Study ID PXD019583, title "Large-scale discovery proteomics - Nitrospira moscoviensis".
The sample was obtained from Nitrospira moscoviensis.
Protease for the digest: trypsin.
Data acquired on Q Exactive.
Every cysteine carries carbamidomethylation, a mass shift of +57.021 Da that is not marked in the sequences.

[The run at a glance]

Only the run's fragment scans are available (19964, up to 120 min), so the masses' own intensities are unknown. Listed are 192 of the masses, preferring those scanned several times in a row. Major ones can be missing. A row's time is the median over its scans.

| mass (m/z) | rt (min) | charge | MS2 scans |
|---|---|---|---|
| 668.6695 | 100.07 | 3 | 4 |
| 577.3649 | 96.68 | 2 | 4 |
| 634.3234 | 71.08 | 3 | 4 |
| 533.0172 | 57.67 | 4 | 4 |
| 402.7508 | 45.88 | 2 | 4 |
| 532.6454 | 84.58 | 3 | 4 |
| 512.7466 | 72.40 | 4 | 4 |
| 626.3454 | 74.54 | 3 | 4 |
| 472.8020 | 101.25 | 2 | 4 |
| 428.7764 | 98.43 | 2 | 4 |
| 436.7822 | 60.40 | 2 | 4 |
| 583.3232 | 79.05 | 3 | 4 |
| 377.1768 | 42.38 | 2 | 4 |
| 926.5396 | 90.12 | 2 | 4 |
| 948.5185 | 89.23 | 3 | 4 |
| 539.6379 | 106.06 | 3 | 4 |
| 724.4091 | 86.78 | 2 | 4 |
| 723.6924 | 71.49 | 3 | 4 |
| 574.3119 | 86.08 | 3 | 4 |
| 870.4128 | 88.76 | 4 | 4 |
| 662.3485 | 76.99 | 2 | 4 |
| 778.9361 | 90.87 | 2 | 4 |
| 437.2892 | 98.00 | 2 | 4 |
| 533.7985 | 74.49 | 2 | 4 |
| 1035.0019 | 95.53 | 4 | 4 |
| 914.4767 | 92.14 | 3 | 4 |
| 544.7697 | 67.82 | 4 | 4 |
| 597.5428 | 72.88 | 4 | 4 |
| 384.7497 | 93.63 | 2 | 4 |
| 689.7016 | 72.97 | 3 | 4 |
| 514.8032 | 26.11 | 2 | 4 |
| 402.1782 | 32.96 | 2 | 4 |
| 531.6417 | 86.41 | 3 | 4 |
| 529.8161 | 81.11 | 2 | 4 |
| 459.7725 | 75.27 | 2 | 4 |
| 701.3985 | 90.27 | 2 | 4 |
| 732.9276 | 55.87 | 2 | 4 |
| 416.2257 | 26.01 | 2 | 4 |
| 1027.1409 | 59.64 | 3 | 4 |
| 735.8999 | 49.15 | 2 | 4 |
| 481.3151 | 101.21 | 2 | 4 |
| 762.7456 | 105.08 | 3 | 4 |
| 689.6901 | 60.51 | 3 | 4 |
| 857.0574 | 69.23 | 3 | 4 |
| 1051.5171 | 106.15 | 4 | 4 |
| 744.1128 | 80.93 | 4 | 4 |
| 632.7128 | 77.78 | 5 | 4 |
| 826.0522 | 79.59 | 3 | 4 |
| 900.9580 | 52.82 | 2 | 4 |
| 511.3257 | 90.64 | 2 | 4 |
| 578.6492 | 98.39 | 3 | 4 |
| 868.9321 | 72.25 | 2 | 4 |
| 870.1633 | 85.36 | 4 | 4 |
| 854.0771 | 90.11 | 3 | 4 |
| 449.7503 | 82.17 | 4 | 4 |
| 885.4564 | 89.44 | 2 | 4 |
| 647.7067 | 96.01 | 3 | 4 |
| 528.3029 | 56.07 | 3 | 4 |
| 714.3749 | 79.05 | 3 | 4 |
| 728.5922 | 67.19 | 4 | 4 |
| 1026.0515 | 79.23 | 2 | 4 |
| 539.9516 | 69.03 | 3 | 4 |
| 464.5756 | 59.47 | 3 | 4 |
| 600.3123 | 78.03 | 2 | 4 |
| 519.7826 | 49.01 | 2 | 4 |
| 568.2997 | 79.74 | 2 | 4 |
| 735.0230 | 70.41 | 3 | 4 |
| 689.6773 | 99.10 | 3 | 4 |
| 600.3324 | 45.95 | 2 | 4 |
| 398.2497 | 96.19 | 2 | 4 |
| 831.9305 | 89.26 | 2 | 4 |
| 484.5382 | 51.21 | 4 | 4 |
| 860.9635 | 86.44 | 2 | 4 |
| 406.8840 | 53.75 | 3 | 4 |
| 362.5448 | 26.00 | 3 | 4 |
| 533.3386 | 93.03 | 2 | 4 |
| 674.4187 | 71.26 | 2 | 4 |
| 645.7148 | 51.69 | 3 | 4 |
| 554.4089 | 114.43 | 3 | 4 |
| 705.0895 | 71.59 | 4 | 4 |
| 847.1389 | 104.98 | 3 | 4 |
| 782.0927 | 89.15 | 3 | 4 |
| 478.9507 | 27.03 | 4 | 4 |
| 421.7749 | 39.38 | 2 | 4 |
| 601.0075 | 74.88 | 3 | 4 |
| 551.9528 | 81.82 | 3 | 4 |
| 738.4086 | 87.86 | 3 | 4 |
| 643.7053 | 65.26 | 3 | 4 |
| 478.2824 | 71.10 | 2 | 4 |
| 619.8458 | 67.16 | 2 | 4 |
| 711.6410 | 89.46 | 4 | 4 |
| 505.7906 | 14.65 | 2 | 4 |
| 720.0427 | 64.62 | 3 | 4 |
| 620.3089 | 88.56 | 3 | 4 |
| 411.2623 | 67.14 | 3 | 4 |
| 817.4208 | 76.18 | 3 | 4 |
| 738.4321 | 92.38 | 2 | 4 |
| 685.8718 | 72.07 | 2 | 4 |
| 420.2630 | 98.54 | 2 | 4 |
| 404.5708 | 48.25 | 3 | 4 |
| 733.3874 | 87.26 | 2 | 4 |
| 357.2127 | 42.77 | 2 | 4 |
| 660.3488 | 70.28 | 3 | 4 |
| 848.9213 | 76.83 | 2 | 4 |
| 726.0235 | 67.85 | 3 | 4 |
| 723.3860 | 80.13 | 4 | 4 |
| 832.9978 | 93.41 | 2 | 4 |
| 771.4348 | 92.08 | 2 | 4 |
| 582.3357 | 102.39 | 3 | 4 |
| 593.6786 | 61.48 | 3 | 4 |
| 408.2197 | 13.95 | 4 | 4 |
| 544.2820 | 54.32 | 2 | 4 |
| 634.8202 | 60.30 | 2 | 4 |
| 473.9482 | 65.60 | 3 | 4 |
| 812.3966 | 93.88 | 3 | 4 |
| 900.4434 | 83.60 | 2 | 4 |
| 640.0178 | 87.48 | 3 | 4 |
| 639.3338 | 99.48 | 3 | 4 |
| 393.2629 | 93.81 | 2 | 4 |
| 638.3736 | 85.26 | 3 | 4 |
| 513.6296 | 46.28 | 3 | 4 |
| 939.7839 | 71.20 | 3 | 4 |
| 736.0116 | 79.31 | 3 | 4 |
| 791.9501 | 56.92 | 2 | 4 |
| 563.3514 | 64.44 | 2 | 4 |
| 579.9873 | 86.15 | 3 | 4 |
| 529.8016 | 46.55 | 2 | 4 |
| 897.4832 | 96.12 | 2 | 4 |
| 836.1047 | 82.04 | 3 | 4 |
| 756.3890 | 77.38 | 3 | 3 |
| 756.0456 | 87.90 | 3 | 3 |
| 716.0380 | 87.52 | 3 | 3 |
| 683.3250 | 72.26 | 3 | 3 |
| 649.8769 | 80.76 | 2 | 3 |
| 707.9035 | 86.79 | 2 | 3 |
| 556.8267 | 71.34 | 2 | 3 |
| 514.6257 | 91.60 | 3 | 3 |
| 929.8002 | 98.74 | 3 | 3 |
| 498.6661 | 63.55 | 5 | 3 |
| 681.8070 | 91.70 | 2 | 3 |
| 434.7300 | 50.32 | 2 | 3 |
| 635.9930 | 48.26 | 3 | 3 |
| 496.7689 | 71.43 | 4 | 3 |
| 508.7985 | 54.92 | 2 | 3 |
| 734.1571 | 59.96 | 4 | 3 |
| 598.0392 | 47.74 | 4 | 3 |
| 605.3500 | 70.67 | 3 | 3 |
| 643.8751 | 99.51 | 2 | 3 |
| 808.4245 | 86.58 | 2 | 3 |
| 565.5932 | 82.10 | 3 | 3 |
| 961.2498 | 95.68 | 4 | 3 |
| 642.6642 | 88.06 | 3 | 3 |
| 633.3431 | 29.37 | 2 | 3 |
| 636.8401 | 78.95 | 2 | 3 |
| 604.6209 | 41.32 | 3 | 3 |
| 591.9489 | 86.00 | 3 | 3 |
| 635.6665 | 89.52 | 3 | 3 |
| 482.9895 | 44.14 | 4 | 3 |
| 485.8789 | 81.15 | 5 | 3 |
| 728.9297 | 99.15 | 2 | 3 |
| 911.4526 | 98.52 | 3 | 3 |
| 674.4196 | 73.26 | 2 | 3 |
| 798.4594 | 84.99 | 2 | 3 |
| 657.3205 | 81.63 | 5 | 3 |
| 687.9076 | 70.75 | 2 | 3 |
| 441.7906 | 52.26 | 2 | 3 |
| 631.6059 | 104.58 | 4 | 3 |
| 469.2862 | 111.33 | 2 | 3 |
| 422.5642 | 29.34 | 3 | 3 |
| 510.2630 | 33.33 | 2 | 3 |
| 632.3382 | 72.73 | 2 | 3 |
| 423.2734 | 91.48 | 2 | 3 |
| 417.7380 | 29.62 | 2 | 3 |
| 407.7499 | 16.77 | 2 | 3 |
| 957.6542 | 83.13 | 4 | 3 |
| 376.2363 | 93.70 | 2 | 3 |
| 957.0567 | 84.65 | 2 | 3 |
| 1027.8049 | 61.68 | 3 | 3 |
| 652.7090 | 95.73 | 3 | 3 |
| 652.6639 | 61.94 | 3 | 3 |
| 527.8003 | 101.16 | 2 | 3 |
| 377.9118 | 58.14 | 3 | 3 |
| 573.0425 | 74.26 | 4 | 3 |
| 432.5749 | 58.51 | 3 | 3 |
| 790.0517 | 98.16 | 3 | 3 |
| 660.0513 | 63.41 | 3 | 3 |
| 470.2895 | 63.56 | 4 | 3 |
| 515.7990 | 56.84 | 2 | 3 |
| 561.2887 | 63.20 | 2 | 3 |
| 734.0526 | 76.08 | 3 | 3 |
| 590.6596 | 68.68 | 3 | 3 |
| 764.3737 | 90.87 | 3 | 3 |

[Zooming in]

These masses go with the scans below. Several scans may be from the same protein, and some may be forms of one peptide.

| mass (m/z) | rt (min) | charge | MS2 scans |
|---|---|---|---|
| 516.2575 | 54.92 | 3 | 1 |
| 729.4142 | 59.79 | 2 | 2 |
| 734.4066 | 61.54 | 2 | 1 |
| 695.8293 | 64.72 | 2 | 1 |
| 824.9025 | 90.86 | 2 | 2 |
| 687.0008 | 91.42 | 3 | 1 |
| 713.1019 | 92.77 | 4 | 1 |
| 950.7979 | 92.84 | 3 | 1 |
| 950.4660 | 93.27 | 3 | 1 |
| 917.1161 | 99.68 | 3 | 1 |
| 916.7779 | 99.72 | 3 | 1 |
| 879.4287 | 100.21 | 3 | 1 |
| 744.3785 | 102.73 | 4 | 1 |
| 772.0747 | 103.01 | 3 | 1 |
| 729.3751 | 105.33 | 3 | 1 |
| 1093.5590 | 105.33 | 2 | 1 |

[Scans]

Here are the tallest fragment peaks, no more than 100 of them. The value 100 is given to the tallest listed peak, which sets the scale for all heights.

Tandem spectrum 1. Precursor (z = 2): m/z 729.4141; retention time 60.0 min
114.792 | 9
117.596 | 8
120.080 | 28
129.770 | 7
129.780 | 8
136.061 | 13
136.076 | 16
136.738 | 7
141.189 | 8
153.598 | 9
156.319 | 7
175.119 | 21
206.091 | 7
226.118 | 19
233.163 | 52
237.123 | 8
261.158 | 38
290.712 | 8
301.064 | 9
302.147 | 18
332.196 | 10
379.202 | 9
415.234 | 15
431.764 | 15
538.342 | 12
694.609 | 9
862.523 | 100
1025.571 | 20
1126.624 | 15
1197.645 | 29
Best hit: IFATYPQVILHR
Confidence: very strong
Assigned peaks:
175.119,y1
538.342,y4
862.523,y7
431.764,y7++
1025.571,y8
1126.624,y9
1197.645,y10
261.158,b2
332.196,b3
415.234,b4-H2O
233.163,a2
226.118,internal PQ
120.080,immonium F
136.076,immonium Y

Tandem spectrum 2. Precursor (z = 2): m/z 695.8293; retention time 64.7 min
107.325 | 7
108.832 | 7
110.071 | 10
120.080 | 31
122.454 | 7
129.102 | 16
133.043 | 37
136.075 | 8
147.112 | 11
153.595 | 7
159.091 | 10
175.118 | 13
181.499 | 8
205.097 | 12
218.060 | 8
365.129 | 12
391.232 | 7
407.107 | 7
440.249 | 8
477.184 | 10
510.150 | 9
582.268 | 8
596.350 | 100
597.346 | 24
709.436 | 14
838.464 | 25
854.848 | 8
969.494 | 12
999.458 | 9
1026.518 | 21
Best hit: FGCGMEIPGGPLR
Confidence: very strong
Assigned peaks:
175.118,y1
596.350,y6
709.436,y7
838.464,y8
205.097,b2
365.129,b3
218.060,internal GC
120.080,immonium F
133.043,immonium C(cam)

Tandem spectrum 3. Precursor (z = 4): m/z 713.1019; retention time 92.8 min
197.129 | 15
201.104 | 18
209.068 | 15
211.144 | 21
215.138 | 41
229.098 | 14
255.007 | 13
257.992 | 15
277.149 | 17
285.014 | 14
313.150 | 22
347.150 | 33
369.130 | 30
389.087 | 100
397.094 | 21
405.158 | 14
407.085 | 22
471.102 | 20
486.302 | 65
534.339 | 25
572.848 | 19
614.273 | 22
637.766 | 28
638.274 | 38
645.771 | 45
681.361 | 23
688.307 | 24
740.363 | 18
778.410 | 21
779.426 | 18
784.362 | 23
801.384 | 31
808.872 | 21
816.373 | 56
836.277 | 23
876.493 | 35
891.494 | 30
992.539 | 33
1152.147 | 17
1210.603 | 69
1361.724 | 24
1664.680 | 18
Best hit: GRWEM(ox)AHYQDLLDIPMYNIPTIR at M+1
Confidence: weak
Assigned peaks:
486.302,y4
876.493,y7
645.771,b10++
816.373,b13++

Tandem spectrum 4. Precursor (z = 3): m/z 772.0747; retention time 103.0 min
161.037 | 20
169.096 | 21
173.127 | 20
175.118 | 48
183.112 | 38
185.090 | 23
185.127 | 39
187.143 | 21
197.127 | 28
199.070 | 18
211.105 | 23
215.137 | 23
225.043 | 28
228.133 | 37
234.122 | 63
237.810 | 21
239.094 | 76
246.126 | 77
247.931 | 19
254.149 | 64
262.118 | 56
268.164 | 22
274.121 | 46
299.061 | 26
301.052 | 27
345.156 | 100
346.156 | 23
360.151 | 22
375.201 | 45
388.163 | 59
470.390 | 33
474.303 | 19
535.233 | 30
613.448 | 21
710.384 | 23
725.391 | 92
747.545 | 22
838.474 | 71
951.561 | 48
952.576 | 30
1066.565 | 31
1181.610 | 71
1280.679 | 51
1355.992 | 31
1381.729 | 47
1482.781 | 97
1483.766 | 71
Best hit: ALCLNFITTVDDILGTTYRK
Confidence: strong
Assigned peaks:
725.391,y6
838.474,y7
951.561,y8
1181.610,y10
1280.679,y11
1381.729,y12
1482.781,y13
185.127,b2
345.156,b3
375.201,internal LNF
388.163,internal CLN
535.233,internal CLNF

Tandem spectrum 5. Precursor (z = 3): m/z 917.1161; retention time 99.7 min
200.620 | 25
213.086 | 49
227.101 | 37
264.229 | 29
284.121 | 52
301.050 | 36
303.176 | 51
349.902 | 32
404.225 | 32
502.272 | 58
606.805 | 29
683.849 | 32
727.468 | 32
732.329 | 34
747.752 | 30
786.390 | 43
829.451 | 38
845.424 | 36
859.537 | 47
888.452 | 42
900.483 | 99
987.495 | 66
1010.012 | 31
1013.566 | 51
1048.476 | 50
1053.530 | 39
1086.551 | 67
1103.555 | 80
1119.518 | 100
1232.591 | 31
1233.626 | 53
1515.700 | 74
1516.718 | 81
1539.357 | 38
Best hit: MRSEDLLAAVFPDAIACQENLTGAR at M+1
Confidence: strong
Assigned peaks:
303.176,y3
404.225,y4
888.452,y8
1048.476,y9
1119.518,y10
1232.591,y11
1515.700,y14
732.329,b6
845.424,b7
987.495,b9
1086.551,b10
1233.626,b11
1516.718,b14
213.086,internal PD
284.121,internal PDA

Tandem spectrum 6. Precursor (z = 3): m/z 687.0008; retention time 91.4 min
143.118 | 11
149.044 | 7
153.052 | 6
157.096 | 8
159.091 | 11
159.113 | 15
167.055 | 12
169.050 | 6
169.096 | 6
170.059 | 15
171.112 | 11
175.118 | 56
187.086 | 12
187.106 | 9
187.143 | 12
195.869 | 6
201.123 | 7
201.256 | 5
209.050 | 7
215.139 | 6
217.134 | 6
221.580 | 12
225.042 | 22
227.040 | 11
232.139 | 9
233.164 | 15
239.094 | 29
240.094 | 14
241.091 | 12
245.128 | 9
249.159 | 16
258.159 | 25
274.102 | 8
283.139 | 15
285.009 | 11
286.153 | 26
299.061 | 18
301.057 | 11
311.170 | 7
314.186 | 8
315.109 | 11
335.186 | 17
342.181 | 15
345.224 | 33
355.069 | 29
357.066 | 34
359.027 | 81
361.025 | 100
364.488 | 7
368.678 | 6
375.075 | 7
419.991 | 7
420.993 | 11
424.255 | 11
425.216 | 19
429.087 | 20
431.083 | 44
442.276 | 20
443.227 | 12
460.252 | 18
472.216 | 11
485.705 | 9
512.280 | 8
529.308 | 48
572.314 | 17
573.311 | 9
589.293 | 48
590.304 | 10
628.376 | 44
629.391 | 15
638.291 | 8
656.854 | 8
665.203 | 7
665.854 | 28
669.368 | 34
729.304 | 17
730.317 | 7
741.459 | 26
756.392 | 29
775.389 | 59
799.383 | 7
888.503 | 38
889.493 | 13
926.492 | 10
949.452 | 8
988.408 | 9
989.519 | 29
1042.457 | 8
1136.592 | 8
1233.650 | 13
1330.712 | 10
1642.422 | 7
Best hit: VWEGPCPPFTLSVEDAVR
Confidence: very strong
Assigned peaks:
175.118,y1
345.224,y3
460.252,y4
589.293,y5
775.389,y7
989.519,y9
1136.592,y10
1233.650,y11
1330.712,y12
665.854,y12++
286.153,b2
472.216,b4
729.304,b6
443.227,y4-NH3
656.854,y12-H2O++
258.159,a2
315.109,internal GPC
342.181,internal PPF
159.091,immonium W
Likely co-fragmented peptide: ATEQGEVGDTALFLVSPLGR [z=3] - y2 232.139, y4 442.276, y5 529.308, y6 628.376, y7 741.459

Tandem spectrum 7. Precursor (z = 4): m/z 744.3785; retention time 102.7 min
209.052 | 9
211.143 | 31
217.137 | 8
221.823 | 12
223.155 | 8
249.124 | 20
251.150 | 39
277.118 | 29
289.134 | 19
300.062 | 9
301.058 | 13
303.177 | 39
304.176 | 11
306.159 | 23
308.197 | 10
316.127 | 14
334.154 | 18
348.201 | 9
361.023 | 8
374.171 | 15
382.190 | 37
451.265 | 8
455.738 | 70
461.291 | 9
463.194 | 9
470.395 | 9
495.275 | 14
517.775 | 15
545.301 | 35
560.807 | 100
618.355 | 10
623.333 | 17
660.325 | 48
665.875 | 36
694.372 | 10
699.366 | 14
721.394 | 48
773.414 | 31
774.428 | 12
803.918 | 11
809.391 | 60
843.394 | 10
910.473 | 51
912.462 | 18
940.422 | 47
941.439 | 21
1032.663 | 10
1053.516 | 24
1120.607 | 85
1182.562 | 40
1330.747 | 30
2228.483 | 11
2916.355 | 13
Best hit: LHMIQADMLEWFEPLPIHIDLEQR
Confidence: very strong
Assigned peaks:
303.177,y2
545.301,y4
660.325,y5
773.414,y6
910.473,y7
455.738,y7++
1120.607,y9
560.807,y9++
1330.747,y11
665.875,y11++
803.918,y13++
251.150,b2
382.190,b3
495.275,b4
623.333,b5
694.372,b6
809.391,b7
940.422,b8
1053.516,b9
1182.562,b10
721.394,y12-H2O++
223.155,a2
211.143,internal PL
249.124,internal FE-CO
277.118,internal FE
306.159,internal WF-CO
308.197,internal PLP
316.127,internal EW
334.154,internal WF
348.201,internal PIH
374.171,internal MLE
463.194,internal EWF

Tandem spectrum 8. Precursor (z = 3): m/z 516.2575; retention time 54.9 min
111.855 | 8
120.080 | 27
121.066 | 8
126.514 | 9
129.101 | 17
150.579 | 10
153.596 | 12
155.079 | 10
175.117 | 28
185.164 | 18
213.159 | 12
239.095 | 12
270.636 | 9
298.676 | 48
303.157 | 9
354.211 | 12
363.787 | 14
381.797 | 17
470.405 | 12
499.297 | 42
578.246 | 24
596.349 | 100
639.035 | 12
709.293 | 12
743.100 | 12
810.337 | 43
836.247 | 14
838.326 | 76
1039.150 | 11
Best hit: RFGCGMEIPGGPLR
Confidence: strong
Assigned peaks:
175.117,y1
499.297,y5
596.349,y6
298.676,y6++
578.246,b5
709.293,b6
838.326,b7
810.337,a7
155.079,internal PG
120.080,immonium F

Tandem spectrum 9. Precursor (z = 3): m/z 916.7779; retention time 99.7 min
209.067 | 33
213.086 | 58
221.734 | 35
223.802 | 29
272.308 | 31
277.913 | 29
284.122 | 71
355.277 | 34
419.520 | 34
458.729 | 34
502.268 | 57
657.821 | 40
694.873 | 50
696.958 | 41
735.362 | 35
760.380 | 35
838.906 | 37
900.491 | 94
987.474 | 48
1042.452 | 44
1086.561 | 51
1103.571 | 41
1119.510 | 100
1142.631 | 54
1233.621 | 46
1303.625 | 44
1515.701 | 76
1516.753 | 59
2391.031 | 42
Best hit: MRSEDLLAAVFPDAIACQENLTGAR
Confidence: strong
Assigned peaks:
760.380,y7
1119.510,y10
1303.625,y12
1515.701,y14
458.729,b8++
987.474,b9
1086.561,b10
1233.621,b11
1516.753,b14
284.122,internal PDA

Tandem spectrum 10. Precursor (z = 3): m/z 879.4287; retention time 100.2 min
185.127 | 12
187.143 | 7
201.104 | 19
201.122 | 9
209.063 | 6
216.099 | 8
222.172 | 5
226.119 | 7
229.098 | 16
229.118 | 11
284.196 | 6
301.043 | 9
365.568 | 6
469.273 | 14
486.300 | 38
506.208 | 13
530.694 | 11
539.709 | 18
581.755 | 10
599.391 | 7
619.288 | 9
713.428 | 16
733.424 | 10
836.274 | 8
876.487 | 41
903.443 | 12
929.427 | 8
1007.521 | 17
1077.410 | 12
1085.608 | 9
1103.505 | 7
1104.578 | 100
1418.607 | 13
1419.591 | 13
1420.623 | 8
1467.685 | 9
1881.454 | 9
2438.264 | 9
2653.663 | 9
Best hit: WEM(ox)AHYQDLLDIPMYNIPTIR at M+1
Confidence: strong
Runners-up: W(ox)EMAHYQDLLDIPMYNIPTIR at M+1 - very weak
Assigned peaks, assuming the first:
486.300,y4
599.391,y5
713.428,y6
876.487,y7
1007.521,y8
1104.578,y9
1077.410,b8
1418.607,b11
469.273,y4-NH3
530.694,b8-NH3++
1467.685,b12-CH4SO
201.104,internal PM-CO
201.122,internal DL-CO
229.098,internal PM
229.118,internal DL
506.208,internal PMYN
619.288,internal PMYNI

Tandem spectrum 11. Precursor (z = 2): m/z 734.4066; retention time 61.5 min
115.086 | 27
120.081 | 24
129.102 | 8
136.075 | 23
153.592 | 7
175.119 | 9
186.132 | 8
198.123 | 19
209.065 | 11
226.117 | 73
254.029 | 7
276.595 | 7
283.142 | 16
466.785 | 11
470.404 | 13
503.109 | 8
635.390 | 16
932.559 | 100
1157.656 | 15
Best hit: FYPQPSLPLIHR
Confidence: strong
Assigned peaks:
175.119,y1
635.390,y5
932.559,y8
466.785,y8++
283.142,a2
198.123,internal PQ-CO
226.117,internal PQ
120.081,immonium F
136.075,immonium Y

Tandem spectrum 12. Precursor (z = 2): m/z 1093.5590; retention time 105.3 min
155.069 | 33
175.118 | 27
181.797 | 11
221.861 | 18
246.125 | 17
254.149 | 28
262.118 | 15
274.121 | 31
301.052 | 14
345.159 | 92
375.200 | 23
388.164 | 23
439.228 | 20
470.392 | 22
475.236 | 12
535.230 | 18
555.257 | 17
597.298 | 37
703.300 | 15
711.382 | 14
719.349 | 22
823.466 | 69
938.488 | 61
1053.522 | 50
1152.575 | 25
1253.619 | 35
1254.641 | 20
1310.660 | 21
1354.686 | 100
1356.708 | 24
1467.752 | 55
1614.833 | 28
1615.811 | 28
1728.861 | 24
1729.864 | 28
Against scan 4, this peptide measures about 128.10 Da lighter. The peaks in common include that scan's b3. Shifted by that mass: scan 4's y6 to 597.298 (y5 here), y8 to 823.466 (y7 here), y10 to 1053.522 (y9 here), y11 to 1152.575 (y10 here), y12 to 1253.619 (y11 here).
Best hit: ALCLNFITTVDDILGTTYR
Confidence: very strong
Assigned peaks:
175.118,y1
439.228,y3
597.298,y5
823.466,y7
938.488,y8
1053.522,y9
1152.575,y10
1253.619,y11
1354.686,y12
1467.752,y13
1614.833,y14
1728.861,y15
345.159,b3
719.349,b6
555.257,b5-NH3
1729.864,b16-H2O
246.125,internal LC-CO
262.118,internal NF
274.121,internal LC
375.200,internal LNF
388.164,internal CLN
535.230,internal CLNF

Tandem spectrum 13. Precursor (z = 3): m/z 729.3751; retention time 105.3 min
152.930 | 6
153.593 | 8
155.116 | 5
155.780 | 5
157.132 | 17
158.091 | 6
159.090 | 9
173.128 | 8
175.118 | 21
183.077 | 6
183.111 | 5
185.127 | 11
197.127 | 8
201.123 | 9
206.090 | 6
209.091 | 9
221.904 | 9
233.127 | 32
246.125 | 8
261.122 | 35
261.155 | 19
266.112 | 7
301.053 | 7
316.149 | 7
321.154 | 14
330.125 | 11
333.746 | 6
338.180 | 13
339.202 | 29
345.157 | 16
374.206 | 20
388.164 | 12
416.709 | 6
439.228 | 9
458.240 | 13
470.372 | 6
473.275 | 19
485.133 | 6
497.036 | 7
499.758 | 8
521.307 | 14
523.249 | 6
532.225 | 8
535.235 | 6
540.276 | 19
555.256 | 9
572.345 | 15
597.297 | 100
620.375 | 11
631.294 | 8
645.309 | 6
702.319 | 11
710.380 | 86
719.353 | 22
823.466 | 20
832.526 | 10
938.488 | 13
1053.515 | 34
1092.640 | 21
The same neutral mass as scan 12, in a different charge state and at about the same time. Shared peaks include that scan's b3, b6, y1, y3, y5, y7, y8 and y9.
Best hit: ALCLNFITTVDDILGTTYR
Confidence: very strong
Assigned peaks:
175.118,y1
338.180,y2
439.228,y3
540.276,y4
597.297,y5
710.380,y6
823.466,y7
938.488,y8
1053.515,y9
185.127,b2
345.157,b3
458.240,b4
719.353,b6
158.091,y1-NH3
321.154,y2-NH3
523.249,y4-NH3
555.256,b5-NH3
702.319,b6-NH3
157.132,a2
173.128,internal TV-CO
183.111,internal TV-H2O
201.123,internal TV
316.149,internal TVD
330.125,internal VDD
388.164,internal CLN

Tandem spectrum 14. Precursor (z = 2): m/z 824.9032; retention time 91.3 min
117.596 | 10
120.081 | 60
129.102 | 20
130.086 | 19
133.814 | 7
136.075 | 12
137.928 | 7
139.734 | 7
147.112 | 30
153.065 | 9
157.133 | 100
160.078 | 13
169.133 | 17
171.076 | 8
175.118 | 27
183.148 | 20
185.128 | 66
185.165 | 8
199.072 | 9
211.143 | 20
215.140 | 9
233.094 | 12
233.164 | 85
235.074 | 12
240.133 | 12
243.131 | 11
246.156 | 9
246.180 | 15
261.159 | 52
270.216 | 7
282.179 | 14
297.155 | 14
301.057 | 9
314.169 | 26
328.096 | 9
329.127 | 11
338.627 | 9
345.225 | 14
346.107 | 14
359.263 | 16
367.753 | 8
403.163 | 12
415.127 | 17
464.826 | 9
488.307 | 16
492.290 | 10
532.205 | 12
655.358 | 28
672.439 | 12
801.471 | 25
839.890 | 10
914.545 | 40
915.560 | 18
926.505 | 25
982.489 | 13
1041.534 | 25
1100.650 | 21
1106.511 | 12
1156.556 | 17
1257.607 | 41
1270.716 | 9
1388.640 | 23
Best hit: LFMTDDTGLYFVAR
Confidence: very strong
Assigned peaks:
175.118,y1
246.156,y2
345.225,y3
492.290,y4
655.358,y5
926.505,y8
1041.534,y9
1156.556,y10
1257.607,y11
1388.640,y12
261.159,b2
233.164,a2
120.081,immonium F
136.075,immonium Y

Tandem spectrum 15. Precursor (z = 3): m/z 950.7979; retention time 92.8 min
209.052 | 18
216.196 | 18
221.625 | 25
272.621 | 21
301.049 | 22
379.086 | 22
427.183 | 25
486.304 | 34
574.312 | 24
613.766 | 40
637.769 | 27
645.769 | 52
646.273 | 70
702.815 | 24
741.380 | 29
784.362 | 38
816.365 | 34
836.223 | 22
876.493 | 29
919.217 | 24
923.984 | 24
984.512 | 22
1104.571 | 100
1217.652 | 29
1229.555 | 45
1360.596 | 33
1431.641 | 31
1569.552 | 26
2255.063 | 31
Best hit: GRWEM(ox)AHYQDLLDIPMYNIPTIR at M+2
Confidence: weak
Assigned peaks:
486.304,y4
876.493,y7
1104.571,y9
645.769,b10++
816.365,b13++
646.273,b10++ iso1

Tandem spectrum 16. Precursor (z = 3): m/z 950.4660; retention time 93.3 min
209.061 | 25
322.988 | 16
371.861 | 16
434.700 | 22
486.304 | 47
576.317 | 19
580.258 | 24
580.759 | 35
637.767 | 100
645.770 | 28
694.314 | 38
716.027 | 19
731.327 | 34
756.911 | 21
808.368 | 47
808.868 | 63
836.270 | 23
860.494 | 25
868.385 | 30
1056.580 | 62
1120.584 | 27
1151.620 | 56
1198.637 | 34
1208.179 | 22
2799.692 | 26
Best hit: GRWEMAHYQDLLDIPM(ox)YNIPTIR at M+1
Confidence: strong
Assigned peaks:
486.304,y4
1120.584,y9
731.327,b6
868.385,b7
434.700,b7++
580.258,b9++
637.767,b10++
694.314,b11++
808.368,b13++
1056.580,y9-CH4SO
580.759,b9++ iso1
808.868,b13++ iso1

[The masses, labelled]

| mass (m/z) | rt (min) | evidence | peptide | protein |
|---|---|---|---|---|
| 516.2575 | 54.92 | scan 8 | RFGCGMEIPGGPLR | Uncharacterized protein (A0A0K2G7Q4) |
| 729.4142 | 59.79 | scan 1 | IFATYPQVILHR | Putative Tn7-like transposition protein C (A0A0K2G6J0) |
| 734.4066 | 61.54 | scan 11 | FYPQPSLPLIHR | Uncharacterized protein (A0A0K2G7Q4) |
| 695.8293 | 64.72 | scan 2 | FGCGMEIPGGPLR | Uncharacterized protein (A0A0K2G7Q4) |
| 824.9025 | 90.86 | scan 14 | LFMTDDTGLYFVAR | Uncharacterized protein (A0A0K2G7Q4) |
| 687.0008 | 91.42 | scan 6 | VWEGPCPPFTLSVEDAVR | Uncharacterized protein (A0A0K2G7Q4) |
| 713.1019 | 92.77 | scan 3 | GRWEM(ox)AHYQDLLDIPMYNIPTIR at M+1 (uncertain) | Putative Tn7-like transposition protein C (A0A0K2G6J0), if the peptide is right |
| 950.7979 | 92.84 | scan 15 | GRWEM(ox)AHYQDLLDIPMYNIPTIR at M+2 (uncertain) | Putative Tn7-like transposition protein C (A0A0K2G6J0), if the peptide is right |
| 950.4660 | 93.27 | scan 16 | GRWEMAHYQDLLDIPM(ox)YNIPTIR at M+1 | Putative Tn7-like transposition protein C (A0A0K2G6J0) |
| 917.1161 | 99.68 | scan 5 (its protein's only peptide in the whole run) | MRSEDLLAAVFPDAIACQENLTGAR at M+1 | Putative ATP-dependent DNA helicase Lhr (A0A0K2G950) (rests on one peptide) |
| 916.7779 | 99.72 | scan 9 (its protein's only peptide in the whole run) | MRSEDLLAAVFPDAIACQENLTGAR | Putative ATP-dependent DNA helicase Lhr (A0A0K2G950) (rests on one peptide) |
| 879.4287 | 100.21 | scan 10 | WEM(ox)AHYQDLLDIPMYNIPTIR at M+1 (site uncertain) | Putative Tn7-like transposition protein C (A0A0K2G6J0) |
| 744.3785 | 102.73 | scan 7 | LHMIQADMLEWFEPLPIHIDLEQR | Putative Tn7-like transposition protein C (A0A0K2G6J0) |
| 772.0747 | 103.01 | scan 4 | ALCLNFITTVDDILGTTYRK | Putative Tn7-like transposition protein C (A0A0K2G6J0) |
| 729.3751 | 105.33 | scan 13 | ALCLNFITTVDDILGTTYR | Putative Tn7-like transposition protein C (A0A0K2G6J0) |
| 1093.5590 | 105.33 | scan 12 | ALCLNFITTVDDILGTTYR | Putative Tn7-like transposition protein C (A0A0K2G6J0) |

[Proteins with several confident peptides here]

- Scans 1, 4, 7, 10, 12, 13 and 16: 6 peptides of Putative Tn7-like transposition protein C (NITMOv2_0118, A0A0K2G6J0). These scans cover residues 14-36, 70-93, 160-171 and 198-217 of its 530 residues. Scans 3 and 15 may belong here too.
- Scans 2, 6, 8, 11 and 14: 5 peptides of Uncharacterized protein (NITMOv2_0519, A0A0K2G7Q4). These scans cover residues 28-41, 109-122, 305-322 and 403-414 of its 438 residues.